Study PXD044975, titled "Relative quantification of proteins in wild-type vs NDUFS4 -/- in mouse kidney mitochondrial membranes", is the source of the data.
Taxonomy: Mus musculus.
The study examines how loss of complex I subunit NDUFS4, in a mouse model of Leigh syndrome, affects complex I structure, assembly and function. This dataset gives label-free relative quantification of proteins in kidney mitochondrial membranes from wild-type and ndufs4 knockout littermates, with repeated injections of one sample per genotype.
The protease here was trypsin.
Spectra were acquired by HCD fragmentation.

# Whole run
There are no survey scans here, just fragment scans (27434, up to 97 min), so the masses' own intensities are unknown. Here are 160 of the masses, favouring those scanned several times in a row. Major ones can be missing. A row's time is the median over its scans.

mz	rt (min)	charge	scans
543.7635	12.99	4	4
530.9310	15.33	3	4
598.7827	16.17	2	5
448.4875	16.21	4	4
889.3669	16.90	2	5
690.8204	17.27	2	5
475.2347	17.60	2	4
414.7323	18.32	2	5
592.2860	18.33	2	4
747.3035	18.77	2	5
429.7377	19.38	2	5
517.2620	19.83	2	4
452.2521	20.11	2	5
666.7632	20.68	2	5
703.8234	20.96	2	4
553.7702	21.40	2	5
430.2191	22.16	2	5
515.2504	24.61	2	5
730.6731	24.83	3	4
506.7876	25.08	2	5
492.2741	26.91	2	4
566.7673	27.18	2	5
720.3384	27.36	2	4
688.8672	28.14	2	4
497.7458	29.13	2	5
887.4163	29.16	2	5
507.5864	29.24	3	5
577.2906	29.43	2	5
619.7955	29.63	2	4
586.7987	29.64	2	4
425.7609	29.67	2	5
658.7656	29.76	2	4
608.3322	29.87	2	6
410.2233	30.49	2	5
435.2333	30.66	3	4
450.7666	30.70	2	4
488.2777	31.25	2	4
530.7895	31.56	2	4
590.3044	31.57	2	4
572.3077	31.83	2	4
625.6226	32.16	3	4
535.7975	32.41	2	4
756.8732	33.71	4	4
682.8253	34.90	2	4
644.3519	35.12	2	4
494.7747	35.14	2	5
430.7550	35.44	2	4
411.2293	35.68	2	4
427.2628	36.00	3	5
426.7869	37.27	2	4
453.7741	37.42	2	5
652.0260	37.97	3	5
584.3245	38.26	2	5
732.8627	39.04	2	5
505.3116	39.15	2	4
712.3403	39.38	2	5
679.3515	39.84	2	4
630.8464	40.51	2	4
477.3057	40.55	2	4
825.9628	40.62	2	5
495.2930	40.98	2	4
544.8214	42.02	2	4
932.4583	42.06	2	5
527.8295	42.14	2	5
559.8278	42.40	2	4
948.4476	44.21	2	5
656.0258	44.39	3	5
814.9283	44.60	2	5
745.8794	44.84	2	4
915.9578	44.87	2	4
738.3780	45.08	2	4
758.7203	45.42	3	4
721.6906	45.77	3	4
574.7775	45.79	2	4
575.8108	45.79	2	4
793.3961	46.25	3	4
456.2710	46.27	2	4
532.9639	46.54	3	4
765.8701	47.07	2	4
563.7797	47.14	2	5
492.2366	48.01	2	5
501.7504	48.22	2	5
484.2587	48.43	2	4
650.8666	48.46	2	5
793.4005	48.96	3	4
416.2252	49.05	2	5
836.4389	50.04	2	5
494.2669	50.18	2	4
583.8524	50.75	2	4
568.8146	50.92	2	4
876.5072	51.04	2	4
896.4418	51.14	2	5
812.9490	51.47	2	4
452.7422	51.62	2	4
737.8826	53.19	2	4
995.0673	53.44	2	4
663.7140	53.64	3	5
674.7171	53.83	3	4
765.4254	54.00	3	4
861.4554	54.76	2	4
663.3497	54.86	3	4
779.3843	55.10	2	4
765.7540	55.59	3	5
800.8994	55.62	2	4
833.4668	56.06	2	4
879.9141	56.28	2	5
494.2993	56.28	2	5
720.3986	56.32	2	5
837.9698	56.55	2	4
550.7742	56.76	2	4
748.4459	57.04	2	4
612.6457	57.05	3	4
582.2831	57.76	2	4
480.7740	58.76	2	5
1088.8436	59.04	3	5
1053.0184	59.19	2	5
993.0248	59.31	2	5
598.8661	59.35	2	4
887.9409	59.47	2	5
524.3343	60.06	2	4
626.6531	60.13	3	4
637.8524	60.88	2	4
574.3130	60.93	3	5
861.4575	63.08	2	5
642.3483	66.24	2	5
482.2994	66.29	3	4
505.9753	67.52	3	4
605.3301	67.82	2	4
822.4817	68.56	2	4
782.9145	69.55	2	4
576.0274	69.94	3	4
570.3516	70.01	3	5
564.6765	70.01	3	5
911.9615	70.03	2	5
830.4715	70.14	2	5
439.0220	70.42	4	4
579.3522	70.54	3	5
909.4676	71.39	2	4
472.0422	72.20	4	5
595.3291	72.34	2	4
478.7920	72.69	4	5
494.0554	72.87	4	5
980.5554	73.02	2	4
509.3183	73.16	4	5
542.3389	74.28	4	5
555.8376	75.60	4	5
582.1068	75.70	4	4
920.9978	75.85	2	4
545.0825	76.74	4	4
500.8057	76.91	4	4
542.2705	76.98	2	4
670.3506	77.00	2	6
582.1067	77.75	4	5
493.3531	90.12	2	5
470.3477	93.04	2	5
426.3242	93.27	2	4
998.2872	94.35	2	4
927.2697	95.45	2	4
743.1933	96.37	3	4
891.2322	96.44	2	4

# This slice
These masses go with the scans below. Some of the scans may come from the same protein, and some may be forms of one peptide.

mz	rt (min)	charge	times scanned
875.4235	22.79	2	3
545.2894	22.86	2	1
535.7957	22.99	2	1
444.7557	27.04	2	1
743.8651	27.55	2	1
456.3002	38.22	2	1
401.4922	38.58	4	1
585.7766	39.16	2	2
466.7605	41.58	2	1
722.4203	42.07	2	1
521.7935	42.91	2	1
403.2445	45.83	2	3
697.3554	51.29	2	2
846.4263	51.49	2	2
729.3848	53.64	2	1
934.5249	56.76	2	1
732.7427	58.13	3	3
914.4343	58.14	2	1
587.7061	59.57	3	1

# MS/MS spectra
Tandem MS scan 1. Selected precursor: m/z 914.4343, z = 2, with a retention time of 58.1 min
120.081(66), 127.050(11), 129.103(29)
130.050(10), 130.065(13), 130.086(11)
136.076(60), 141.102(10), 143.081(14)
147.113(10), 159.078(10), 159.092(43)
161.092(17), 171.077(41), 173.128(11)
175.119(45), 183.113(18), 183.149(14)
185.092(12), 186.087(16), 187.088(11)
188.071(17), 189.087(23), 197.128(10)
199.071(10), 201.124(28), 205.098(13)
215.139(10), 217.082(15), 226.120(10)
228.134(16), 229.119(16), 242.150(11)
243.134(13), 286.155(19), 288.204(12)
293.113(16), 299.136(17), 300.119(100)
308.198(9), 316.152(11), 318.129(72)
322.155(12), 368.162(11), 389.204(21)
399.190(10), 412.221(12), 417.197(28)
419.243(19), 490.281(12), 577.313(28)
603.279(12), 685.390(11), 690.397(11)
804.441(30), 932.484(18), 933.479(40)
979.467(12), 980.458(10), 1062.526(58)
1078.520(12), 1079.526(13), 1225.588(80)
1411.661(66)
Peptide call: TSEVWYEENLSAMLR (0.99)
Protein: Hydroxyproline dehydrogenase (Prodh2, Q8VCZ9)
Annotated peaks:
immonium Y: 136.08
int SA: 159.08
immonium W: 159.09
a2: 161.09
b2-H2O: 171.08
int LS-CO: 173.13
y1: 175.12
int LS-H2O: 183.11
b2: 189.09
int SE-H2O: 199.07
int LS: 201.12
int SE: 217.08
int NL: 228.13
int EV: 229.12
int VW: 286.16
y2: 288.20
int YE: 293.11
b3-H2O: 300.12
int SEV: 316.15
b3: 318.13
a4: 389.20
b4-H2O: 399.19
b4: 417.20
y3: 419.24
y4: 490.28
y5: 577.31
b5: 603.28
y6: 690.40
y7: 804.44
y8: 933.48
y9: 1062.53
y10: 1225.59
y11: 1411.66

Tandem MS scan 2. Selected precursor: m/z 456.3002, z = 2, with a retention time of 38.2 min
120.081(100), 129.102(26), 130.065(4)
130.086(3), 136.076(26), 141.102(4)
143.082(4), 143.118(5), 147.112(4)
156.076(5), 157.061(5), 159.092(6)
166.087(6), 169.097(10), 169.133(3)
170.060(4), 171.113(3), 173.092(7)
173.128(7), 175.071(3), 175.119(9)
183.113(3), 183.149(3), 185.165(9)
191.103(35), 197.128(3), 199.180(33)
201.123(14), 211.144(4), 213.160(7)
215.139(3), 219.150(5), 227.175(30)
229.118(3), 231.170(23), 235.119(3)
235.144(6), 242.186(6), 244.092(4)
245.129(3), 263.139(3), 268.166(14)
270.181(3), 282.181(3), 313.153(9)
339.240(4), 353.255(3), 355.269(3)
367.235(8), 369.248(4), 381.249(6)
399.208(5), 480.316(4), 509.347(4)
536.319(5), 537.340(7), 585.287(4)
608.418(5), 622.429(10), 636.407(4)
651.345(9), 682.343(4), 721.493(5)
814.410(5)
Peptide call: LKLPAVVTA (0.50)
Protein: Electron transfer flavoprotein subunit beta (Etfb, Q9DCW4), if the peptide is right
Annotated peaks:
y2-H2O: 173.09
y2: 191.10
b2: 242.19
b3: 355.27
b6: 622.43
b7: 721.49

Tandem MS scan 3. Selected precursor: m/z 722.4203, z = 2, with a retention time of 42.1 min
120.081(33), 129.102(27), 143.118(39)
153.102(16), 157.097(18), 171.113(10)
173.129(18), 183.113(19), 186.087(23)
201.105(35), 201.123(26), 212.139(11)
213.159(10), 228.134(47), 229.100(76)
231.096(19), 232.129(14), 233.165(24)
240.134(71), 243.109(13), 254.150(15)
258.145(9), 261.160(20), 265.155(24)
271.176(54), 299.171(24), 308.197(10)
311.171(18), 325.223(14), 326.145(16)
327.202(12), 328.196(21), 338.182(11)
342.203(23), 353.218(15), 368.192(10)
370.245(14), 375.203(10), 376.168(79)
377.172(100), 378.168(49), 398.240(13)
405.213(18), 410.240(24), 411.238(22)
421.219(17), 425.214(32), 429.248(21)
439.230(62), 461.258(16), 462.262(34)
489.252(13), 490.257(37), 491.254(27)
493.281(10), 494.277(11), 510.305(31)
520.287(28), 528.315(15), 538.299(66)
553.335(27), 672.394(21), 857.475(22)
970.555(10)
Peptide call: GVAVFIGQPTEVVK (0.55)
Protein: Mitochondrial brown fat uncoupling protein 1 (Ucp1, P12242), if the peptide is right
Annotated peaks:
immonium F: 120.08
a2: 129.10
b2: 157.10
b3: 228.13
b4: 327.20
y8^2: 429.25
y6: 672.39
y8: 857.48

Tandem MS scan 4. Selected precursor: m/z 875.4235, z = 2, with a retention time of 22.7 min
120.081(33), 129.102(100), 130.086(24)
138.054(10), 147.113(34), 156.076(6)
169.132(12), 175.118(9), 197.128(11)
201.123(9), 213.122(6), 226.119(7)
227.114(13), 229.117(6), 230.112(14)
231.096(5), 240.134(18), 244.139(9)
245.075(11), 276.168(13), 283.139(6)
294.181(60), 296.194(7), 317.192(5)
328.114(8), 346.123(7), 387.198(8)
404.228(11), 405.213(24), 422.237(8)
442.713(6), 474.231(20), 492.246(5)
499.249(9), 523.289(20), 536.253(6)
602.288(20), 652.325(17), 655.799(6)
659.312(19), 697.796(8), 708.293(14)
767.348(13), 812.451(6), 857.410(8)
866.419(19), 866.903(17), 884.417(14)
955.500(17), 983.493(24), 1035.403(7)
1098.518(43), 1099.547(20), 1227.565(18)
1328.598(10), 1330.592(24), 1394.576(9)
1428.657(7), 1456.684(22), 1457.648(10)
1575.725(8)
Peptide call: SRTEQGPQVDETQFK (0.99)
Protein: Aldehyde dehydrogenase, mitochondrial (Aldh2, P47738)
Annotated peaks:
immonium F: 120.08
y1-H2O: 129.10
y1-NH3: 130.09
y1: 147.11
int PQ: 226.12
b2-NH3: 227.11
int TQ: 230.11
int TE: 231.10
b2: 244.14
int DE: 245.08
y2-H2O: 276.17
int QGP: 283.14
y2: 294.18
a3: 317.19
int DET-H2O: 328.11
int DET: 346.12
int RTE: 387.20
y3-H2O: 404.23
y3-NH3: 405.21
y3: 422.24
b8^2: 442.71
b4: 474.23
b9^2: 492.25
y4: 523.29
b5: 602.29
y5: 652.33
b12-H2O^2: 655.80
b6: 659.31
y6: 767.35
y7: 866.42
precursor-NH3^2: 866.90
b8: 884.42
a9: 955.50
b9: 983.49
b10: 1098.52
b11: 1227.57
b12: 1328.60
b13: 1456.68

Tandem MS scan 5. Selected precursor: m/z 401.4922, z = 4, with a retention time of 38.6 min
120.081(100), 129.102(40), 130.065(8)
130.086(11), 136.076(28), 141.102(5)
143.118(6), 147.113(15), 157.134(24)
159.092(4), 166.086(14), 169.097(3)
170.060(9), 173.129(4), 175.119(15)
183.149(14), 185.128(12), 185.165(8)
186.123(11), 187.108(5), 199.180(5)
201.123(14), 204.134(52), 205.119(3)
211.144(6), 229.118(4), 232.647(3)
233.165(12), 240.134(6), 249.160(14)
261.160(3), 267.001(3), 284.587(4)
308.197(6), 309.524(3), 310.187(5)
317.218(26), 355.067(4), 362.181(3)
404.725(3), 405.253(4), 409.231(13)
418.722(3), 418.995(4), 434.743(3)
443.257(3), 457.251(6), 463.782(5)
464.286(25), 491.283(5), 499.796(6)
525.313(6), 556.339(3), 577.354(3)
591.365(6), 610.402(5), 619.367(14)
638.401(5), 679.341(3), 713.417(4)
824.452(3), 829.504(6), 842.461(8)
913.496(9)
Peptide call: LAEKEKVDLLFLGK (0.90)
Protein: Electron transfer flavoprotein subunit beta (Etfb, Q9DCW4)
Annotated peaks:
immonium F: 120.08
y1-H2O: 129.10
y1-NH3: 130.09
y1: 147.11
a2: 157.13
b2: 185.13
y2-H2O: 186.12
y2-NH3: 187.11
int DL-CO: 201.12
y2: 204.13
int DL: 229.12
y4^2: 232.65
int LF-CO: 233.17
int LF: 261.16
y3: 317.22
b8^2: 457.25
y4: 464.29
b8: 913.50

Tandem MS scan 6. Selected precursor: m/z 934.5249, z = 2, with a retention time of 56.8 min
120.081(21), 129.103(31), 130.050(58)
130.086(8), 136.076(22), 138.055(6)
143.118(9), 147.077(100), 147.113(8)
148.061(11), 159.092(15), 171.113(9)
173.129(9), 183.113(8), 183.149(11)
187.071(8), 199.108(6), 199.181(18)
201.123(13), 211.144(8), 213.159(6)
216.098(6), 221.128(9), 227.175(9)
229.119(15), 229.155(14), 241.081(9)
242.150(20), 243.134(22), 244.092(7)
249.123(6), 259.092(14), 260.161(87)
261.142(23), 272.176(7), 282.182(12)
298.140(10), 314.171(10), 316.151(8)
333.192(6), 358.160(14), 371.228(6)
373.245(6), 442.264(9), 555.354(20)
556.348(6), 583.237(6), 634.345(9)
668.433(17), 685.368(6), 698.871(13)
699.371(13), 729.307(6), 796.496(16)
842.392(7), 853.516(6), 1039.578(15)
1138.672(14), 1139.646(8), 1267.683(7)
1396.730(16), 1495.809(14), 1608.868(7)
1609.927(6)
Peptide call: KLEALLQGGEVEEVILQ (0.99)
Protein: NADH dehydrogenase [ubiquinone] 1 alpha subcomplex subunit 5 (Ndufa5, Q9CPP6)
Annotated peaks:
y1-NH3: 130.05
y1: 147.08
int GE: 187.07
int LL-CO: 199.18
int EV-CO: 201.12
int VI: 213.16
int LL: 227.18
int EV: 229.12
int EE-H2O: 241.08
y2-H2O: 242.15
y2-NH3: 243.13
int GGE: 244.09
int EE: 259.09
y2: 260.16
int LEA: 314.17
int EVE: 358.16
b3: 371.23
y3: 373.25
b4: 442.26
b5: 555.35
b12^2: 634.35
b6: 668.43
b13^2: 698.87
b13^2 iso1: 699.37
b7: 796.50
b8: 853.52
b10: 1039.58
b12: 1267.68
b13: 1396.73
b14: 1495.81
b15: 1608.87

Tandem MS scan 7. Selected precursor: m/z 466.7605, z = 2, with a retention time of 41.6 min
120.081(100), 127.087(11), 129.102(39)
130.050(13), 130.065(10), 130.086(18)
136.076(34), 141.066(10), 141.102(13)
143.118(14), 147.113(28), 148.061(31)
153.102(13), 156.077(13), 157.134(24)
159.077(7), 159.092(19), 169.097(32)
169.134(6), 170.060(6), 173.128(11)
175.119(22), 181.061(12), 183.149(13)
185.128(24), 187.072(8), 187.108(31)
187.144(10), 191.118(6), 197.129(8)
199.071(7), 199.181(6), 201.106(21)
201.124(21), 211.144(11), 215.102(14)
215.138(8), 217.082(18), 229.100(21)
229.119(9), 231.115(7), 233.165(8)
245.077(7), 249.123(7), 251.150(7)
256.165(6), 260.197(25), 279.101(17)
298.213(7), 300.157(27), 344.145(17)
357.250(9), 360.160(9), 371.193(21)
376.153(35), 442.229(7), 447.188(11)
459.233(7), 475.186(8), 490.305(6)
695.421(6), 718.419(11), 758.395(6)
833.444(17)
Peptide call: VDLDMVLK (0.85)
Protein: Aldehyde dehydrogenase, mitochondrial (Aldh2, P47738)
Annotated peaks:
y1-H2O: 129.10
y1-NH3: 130.09
y1: 147.11
a2: 187.11
b2: 215.10
y2: 260.20
y4: 490.31
y6: 718.42
y7: 833.44

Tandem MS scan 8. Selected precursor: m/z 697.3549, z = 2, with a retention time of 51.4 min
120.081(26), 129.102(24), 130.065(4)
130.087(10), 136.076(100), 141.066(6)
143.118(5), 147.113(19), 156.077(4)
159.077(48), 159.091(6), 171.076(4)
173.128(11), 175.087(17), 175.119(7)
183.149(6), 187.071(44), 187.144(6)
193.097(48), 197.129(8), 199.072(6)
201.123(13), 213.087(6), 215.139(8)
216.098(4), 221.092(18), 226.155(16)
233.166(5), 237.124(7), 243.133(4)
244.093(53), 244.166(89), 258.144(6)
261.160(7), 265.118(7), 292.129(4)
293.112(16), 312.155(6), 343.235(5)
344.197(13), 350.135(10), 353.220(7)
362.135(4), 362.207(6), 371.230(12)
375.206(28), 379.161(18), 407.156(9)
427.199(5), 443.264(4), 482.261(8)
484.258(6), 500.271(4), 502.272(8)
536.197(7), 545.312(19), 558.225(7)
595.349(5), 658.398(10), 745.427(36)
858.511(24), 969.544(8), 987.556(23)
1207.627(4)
Peptide call: DAGYEISLGLMPK (0.99)
Protein: Alpha-aminoadipic semialdehyde synthase, mitochondrial (Aass, Q99K67)
Annotated peaks:
y1-H2O: 129.10
y1-NH3: 130.09
immonium Y: 136.08
y1: 147.11
a2: 159.08
int IS-CO: 173.13
b2: 187.07
int GY-CO: 193.10
int IS: 201.12
int EI-CO: 215.14
a3: 216.10
int GY: 221.09
y2-H2O: 226.16
int EI: 243.13
b3: 244.09
y2: 244.17
int SLG: 258.14
int YE-CO: 265.12
int AGY: 292.13
int YE: 293.11
int GYE: 350.14
int ISLG: 371.23
y3: 375.21
a4: 379.16
b4: 407.16
b5: 536.20
y5: 545.31
y6: 658.40
y7: 745.43
y8: 858.51
y9-H2O: 969.54
y9: 987.56

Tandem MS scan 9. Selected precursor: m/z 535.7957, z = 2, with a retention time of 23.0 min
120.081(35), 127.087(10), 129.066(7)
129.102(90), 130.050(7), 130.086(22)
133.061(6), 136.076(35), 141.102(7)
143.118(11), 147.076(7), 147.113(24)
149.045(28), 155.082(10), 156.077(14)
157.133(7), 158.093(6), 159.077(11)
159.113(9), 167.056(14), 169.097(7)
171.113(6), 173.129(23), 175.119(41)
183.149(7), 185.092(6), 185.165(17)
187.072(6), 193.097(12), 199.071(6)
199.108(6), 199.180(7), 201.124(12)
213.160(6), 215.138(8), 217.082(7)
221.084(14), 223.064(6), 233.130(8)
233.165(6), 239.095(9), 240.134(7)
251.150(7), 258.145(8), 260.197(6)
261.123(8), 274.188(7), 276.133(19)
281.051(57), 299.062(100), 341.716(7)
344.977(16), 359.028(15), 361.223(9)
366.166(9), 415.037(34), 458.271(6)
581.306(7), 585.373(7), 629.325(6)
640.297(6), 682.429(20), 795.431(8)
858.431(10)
Peptide call: VLAAEEPSVR (0.70)
Protein: Sepiapterin reductase (Spr, Q64105), if the peptide is right
Annotated peaks:
y1-NH3: 158.09
y1: 175.12
a2: 185.17
b2: 213.16
y2: 274.19
y3: 361.22
y4: 458.27
y8: 858.43

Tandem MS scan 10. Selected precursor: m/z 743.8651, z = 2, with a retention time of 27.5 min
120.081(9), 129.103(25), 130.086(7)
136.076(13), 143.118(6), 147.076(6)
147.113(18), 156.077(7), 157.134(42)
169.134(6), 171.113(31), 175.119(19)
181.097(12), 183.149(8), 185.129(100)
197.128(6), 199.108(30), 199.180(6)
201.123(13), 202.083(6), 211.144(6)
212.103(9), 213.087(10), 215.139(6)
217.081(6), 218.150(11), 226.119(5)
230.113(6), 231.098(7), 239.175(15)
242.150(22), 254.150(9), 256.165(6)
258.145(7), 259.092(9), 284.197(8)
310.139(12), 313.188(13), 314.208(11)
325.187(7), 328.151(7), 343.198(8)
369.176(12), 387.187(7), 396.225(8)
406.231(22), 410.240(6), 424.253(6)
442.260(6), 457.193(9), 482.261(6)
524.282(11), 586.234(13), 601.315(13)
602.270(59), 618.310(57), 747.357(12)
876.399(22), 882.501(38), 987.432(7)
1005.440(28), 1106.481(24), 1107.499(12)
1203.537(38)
Peptide call: LAVPTEEEPDSTAK (0.99)
Protein: Hydroxyproline dehydrogenase (Prodh2, Q8VCZ9)
Annotated peaks:
y1-H2O: 129.10
y1-NH3: 130.09
int AV-CO: 143.12
y1: 147.11
a2: 157.13
int VP-CO: 169.13
int AV: 171.11
int PT-H2O: 181.10
b2: 185.13
int VP: 197.13
int PT: 199.11
y2-NH3: 201.12
int PD: 213.09
y2: 218.15
int TE: 231.10
int EE: 259.09
b3: 284.20
int PTE-H2O: 310.14
int PTE: 328.15
y4: 406.23
int PTEE: 457.19
int PTEEE: 586.23
y11^2: 602.27
y6: 618.31
y7: 747.36
y8: 876.40
y9-H2O: 987.43
y9: 1005.44
y10: 1106.48
y11: 1203.54

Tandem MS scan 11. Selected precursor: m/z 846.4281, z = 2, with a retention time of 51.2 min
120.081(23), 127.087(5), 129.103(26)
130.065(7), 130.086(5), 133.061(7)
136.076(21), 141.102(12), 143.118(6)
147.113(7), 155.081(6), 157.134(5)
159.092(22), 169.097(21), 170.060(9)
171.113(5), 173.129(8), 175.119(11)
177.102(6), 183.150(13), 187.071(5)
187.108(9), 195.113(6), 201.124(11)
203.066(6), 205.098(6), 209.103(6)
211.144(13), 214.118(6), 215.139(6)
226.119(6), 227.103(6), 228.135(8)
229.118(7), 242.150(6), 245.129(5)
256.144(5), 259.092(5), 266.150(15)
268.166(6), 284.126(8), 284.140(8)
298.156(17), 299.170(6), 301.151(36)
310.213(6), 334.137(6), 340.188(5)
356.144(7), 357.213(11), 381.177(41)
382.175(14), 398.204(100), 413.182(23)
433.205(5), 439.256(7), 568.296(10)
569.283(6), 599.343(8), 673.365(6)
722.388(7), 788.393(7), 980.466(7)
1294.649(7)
Peptide call: WKPWEPLVEEPPAN (0.50)
Protein: NADH dehydrogenase [ubiquinone] 1 alpha subcomplex subunit 5 (Ndufa5, Q9CPP6), if the peptide is right
Annotated peaks:
y1: 133.06
immonium W: 159.09
y2-NH3: 187.07
int PPA: 266.15
y3-NH3: 284.13
b2-NH3: 298.16
y3: 301.15
int PLV: 310.21
int EPL: 340.19
int EEP: 356.14
y4-NH3: 381.18
y4: 398.20
int PWE: 413.18
int EPLV: 439.26
int PLVEE: 568.30
int PWEPLV: 722.39
b10: 1294.65

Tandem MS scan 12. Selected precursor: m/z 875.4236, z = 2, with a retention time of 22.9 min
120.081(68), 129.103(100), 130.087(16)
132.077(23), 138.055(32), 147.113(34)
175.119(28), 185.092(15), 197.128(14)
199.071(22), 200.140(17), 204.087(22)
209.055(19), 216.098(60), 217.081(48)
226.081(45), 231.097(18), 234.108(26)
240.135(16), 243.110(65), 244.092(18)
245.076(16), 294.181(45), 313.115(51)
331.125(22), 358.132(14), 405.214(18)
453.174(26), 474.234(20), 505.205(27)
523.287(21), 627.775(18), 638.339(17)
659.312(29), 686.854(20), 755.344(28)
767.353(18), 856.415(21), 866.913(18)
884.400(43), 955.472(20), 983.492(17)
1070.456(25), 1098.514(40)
The same precursor as scan 4 and at about the same time. The peaks in common include scan 4's b4, b6, b9, b10, y1, y2, y4 and y6.
Peptide call: SRTEQGPQVDETQFK (0.99)
Protein: Aldehyde dehydrogenase, mitochondrial (Aldh2, P47738)
Annotated peaks:
immonium F: 120.08
y1-H2O: 129.10
y1-NH3: 130.09
y1: 147.11
y2: 294.18
y3-NH3: 405.21
b4: 474.23
y4: 523.29
b6: 659.31
y6: 767.35
precursor-NH3^2: 866.91
b9: 983.49
b10: 1098.51

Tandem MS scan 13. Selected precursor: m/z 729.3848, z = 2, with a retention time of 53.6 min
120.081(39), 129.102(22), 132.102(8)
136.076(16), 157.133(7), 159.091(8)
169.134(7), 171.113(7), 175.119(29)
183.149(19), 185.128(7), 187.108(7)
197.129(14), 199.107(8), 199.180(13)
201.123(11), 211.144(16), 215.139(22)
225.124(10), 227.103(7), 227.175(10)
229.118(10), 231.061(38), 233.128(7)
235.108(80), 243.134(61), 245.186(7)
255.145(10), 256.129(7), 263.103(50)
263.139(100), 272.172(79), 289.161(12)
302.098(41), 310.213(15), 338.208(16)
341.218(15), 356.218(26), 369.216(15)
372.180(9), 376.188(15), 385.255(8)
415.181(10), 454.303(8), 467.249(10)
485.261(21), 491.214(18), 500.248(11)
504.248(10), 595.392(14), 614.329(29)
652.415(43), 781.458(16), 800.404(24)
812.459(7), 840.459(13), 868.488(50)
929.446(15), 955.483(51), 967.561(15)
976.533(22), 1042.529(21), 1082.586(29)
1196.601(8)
Peptide call: DFIDVSEGPLIPR (0.99)
Protein: Large ribosomal subunit protein mL39 (Mrpl39, Q9JKF7)
Annotated peaks:
immonium F: 120.08
y1: 175.12
a2: 235.11
y2-NH3: 255.15
b2: 263.10
y2: 272.17
b3: 376.19
y3: 385.26
b4: 491.21
y5: 595.39
y6: 652.42
y7: 781.46
y8: 868.49
y9: 967.56
y10: 1082.59

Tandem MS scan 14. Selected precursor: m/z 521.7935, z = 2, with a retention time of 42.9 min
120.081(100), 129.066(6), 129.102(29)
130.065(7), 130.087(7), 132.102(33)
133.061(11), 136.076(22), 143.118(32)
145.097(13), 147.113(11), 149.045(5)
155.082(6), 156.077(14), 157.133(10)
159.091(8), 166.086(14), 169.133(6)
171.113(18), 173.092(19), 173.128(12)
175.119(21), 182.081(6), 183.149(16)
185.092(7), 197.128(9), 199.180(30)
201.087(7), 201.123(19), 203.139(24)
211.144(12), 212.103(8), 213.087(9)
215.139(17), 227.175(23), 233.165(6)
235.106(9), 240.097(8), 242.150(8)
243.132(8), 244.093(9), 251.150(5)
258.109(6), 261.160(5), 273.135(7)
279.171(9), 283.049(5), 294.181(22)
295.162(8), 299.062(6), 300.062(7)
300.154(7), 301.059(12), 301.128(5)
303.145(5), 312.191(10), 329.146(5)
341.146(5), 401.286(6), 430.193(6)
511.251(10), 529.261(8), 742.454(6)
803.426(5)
Peptide call: VAEQTPLTAL (0.99)
Protein: Aldehyde dehydrogenase, mitochondrial (Aldh2, P47738)
Annotated peaks:
y1: 132.10
a2: 143.12
b2: 171.11
y2: 203.14
b3: 300.15
b5-H2O: 511.25
b5: 529.26

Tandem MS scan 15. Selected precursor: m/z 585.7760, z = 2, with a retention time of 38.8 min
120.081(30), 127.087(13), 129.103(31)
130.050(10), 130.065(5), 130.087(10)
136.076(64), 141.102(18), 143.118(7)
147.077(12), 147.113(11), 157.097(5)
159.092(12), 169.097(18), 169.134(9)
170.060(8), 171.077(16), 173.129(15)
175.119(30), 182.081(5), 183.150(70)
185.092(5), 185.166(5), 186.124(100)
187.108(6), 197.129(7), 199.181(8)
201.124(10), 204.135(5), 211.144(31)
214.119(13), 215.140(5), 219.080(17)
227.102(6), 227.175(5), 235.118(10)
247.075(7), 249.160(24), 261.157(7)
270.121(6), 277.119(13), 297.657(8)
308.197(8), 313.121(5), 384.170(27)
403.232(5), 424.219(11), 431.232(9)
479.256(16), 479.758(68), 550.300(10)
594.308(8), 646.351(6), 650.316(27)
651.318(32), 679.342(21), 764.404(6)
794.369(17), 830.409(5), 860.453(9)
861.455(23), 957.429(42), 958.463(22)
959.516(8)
Peptide call: NVYDEFVER (0.99)
Protein: Aldehyde dehydrogenase, mitochondrial (Aldh2, P47738)
Annotated peaks:
immonium F: 120.08
immonium Y: 136.08
y1: 175.12
a2: 186.12
b2: 214.12
y3: 403.23
y4: 550.30
y5: 679.34
y6: 794.37
y7: 957.43

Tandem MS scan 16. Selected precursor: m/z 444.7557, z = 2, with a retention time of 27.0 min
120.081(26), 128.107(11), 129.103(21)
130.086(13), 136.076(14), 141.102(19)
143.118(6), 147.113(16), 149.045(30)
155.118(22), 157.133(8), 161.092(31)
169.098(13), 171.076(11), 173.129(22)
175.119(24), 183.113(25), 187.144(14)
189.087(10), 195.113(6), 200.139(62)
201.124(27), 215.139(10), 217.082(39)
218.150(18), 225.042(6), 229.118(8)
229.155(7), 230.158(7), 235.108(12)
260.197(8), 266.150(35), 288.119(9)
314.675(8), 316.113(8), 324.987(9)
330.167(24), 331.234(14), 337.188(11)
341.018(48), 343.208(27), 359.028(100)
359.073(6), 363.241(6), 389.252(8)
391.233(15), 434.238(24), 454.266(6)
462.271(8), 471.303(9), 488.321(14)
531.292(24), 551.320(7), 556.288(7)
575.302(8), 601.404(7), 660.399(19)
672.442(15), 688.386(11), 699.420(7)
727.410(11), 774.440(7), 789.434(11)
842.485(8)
Peptide call: VTLDEAIK (0.90)
Protein: V-type proton ATPase subunit D (Atp6v1d, P57746)
Annotated peaks:
y1-H2O: 129.10
y1-NH3: 130.09
y1: 147.11
a2: 173.13
b2-H2O: 183.11
b2: 201.12
y2: 260.20
y3: 331.23
y5: 575.30
y6: 688.39
y7: 789.43

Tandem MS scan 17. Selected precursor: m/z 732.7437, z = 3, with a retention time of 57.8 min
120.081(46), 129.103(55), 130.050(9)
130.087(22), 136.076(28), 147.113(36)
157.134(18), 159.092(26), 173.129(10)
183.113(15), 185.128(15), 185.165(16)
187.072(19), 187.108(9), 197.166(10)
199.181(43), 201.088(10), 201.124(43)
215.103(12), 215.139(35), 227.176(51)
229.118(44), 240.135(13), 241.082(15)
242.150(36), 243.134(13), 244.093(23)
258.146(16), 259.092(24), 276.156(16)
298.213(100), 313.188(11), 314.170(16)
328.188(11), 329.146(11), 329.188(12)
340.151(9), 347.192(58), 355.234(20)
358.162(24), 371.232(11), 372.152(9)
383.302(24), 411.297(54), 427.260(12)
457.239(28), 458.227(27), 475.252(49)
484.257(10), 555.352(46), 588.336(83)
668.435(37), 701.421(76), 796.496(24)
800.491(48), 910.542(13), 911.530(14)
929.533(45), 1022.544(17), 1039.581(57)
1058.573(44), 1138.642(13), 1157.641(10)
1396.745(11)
Compared with scan 6, this peptide measures about 328.17 Da heavier. The peaks in common include that scan's b3, b5, b6, b7, b10 and b13. Shifted by that mass: that scan's y1 to 475.25 (y4 here), y2 to 588.34 (y5 here), y3 to 701.42 (y6 here).
Peptide call: KLEALLQGGEVEEVILQAEK (0.99)
Protein: NADH dehydrogenase [ubiquinone] 1 alpha subcomplex subunit 5 (Ndufa5, Q9CPP6)
Annotated peaks:
y1-H2O: 129.10
y1-NH3: 130.09
y1: 147.11
int AL-CO: 157.13
int AL: 185.13
int GE: 187.07
int LL-CO: 199.18
int EA: 201.09
int EV-CO: 201.12
int LE-CO: 215.14
int LL: 227.18
int EV: 229.12
int EE-H2O: 241.08
int LQ: 242.15
int LE: 243.13
int GGE: 244.09
y2-H2O: 258.15
int EE: 259.09
y2: 276.16
int ALL: 298.21
int LQA: 313.19
int LEA: 314.17
int QAE: 329.15
y3-H2O: 329.19
int EVE-H2O: 340.15
y3: 347.19
int LLQ: 355.23
int EVE: 358.16
b3: 371.23
int QGGE: 372.15
b8^2: 427.26
y4-H2O: 457.24
y4-NH3: 458.23
y4: 475.25
b5: 555.35
y5: 588.34
b6: 668.44
y6: 701.42
b7: 796.50
y7: 800.49
b9: 910.54
y8-H2O: 911.53
y8: 929.53
b10-NH3: 1022.54
b10: 1039.58
y9: 1058.57
b11: 1138.64
y10: 1157.64
b13: 1396.75

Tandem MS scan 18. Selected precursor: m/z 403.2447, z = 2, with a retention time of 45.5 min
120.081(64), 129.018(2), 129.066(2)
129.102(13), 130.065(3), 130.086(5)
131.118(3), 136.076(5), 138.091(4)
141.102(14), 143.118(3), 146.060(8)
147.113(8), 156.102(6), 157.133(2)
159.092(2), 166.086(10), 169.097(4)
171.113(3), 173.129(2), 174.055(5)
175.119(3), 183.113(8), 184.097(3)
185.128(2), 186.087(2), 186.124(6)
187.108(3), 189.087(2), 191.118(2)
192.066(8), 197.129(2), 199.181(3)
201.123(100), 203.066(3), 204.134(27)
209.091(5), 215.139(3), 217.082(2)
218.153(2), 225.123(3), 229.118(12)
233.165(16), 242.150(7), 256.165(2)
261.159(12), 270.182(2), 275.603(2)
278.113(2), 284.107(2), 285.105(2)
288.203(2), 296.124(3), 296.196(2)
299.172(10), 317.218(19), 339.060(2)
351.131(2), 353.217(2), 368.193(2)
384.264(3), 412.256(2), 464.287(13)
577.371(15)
Relative to scan 5, this peptide measures about 797.46 Da lighter. Recurring here: that scan's y1, y2, y3 and y4.
Peptide call: DLLFLGK (0.85) or DIIFAVK (0.10)
Protein: Electron transfer flavoprotein subunit beta (Etfb, Q9DCW4)
Annotated peaks under the best match:
immonium F: 120.08
y1-H2O: 129.10
y1-NH3: 130.09
int LG-CO: 143.12
y1: 147.11
int LG: 171.11
y2-H2O: 186.12
y2-NH3: 187.11
a2: 201.12
y2: 204.13
b2: 229.12
int LF-CO: 233.17
int LF: 261.16
y3: 317.22
y4: 464.29
y5: 577.37

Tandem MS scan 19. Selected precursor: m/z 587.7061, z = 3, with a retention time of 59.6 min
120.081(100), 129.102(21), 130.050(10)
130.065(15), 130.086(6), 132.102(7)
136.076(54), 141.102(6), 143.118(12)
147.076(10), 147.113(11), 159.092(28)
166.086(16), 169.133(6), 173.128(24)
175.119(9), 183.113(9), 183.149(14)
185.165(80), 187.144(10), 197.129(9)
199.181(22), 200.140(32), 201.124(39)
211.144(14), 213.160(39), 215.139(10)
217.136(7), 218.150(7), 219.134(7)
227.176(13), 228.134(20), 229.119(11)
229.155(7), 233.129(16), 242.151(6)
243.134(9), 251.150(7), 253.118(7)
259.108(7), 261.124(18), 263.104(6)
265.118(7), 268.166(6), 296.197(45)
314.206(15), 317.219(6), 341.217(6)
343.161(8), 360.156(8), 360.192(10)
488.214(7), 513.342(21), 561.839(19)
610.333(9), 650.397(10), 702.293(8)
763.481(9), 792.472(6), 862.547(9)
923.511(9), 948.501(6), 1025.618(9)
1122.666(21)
Peptide call: LVISLLPYVLHPVVAK (0.99)
Protein: Alpha-aminoadipic semialdehyde synthase, mitochondrial (Aass, Q99K67)
Annotated peaks:
y1-H2O: 129.10
y1-NH3: 130.09
immonium Y: 136.08
y1: 147.11
a2: 185.17
y2-H2O: 200.14
y2-NH3: 201.12
b2: 213.16
y2: 218.15
int PVV: 296.20
int ISL: 314.21
y3: 317.22
int PYV: 360.19
y5: 513.34
y10^2: 561.84
int PYVLH: 610.33
y6: 650.40
y7: 763.48
y8: 862.55
y9: 1025.62
y10: 1122.67

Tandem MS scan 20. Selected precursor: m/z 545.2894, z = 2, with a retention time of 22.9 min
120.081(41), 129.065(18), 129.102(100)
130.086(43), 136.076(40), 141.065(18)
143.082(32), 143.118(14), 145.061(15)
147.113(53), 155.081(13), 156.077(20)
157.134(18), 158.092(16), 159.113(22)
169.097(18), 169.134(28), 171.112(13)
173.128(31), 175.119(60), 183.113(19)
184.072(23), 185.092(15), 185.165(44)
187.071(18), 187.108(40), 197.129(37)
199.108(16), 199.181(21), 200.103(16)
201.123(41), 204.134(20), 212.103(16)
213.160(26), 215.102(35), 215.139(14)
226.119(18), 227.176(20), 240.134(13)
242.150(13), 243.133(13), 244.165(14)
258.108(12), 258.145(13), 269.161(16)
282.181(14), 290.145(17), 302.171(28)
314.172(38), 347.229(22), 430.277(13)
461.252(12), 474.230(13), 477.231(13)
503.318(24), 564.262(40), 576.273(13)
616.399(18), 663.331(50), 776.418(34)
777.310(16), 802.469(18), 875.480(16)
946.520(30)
Peptide call: VDVLVSSGEGK (0.90)
Protein: Proliferation-associated protein 2G4 (Pa2g4, P50580)
Annotated peaks:
y1-H2O: 129.10
y1-NH3: 130.09
y1: 147.11
a2: 187.11
y2: 204.13
b2: 215.10
b3: 314.17
y5: 477.23
y6: 564.26
y7: 663.33
y8: 776.42
y9: 875.48

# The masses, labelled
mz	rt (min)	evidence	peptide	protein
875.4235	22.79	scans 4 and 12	SRTEQGPQVDETQFK	Aldh2
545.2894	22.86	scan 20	VDVLVSSGEGK	Pa2g4
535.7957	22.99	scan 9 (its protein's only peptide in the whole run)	VLAAEEPSVR (uncertain)	Spr, if the peptide is right (rests on one peptide)
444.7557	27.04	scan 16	VTLDEAIK	Atp6v1d
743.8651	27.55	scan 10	LAVPTEEEPDSTAK	Prodh2
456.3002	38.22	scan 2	LKLPAVVTA (uncertain)	Etfb, if the peptide is right
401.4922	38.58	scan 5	LAEKEKVDLLFLGK	Etfb
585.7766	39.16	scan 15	NVYDEFVER	Aldh2
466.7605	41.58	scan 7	VDLDMVLK	Aldh2
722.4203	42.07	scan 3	GVAVFIGQPTEVVK (uncertain)	Ucp1, if the peptide is right
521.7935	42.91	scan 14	VAEQTPLTAL	Aldh2
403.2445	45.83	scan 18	DLLFLGK	Etfb
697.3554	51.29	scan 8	DAGYEISLGLMPK	Aass
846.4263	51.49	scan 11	WKPWEPLVEEPPAN (only a guess)	Ndufa5, if the peptide is right
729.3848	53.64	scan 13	DFIDVSEGPLIPR	Mrpl39
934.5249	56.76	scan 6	KLEALLQGGEVEEVILQ	Ndufa5
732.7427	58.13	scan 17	KLEALLQGGEVEEVILQAEK	Ndufa5
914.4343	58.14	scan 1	TSEVWYEENLSAMLR	Prodh2
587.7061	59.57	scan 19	LVISLLPYVLHPVVAK	Aass

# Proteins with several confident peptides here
- Scans 1 and 10: 2 peptides of Hydroxyproline dehydrogenase (Prodh2, Q8VCZ9). These scans cover residues 109-137 of its 456 residues.
- Scans 4, 7, 12, 14 and 15: 4 peptides of Aldehyde dehydrogenase, mitochondrial (Aldh2, P47738). These scans cover residues 139-146, 212-221, 332-340 and 356-370 of its 519 residues.
- Scans 5 and 18: 2 peptides of Electron transfer flavoprotein subunit beta (Etfb, Q9DCW4). These scans cover residues 111-124 of its 255 residues. Scan 2 may belong here too.
- Scans 6 and 17: 2 peptides of NADH dehydrogenase [ubiquinone] 1 alpha subcomplex subunit 5 (Ndufa5, Q9CPP6). These scans cover residues 67-86 of its 116 residues. Scan 11 may belong here too.
- Scans 8 and 19: 2 peptides of Alpha-aminoadipic semialdehyde synthase, mitochondrial (Aass, Q99K67). These scans cover residues 200-212 and 549-564 of its 926 residues.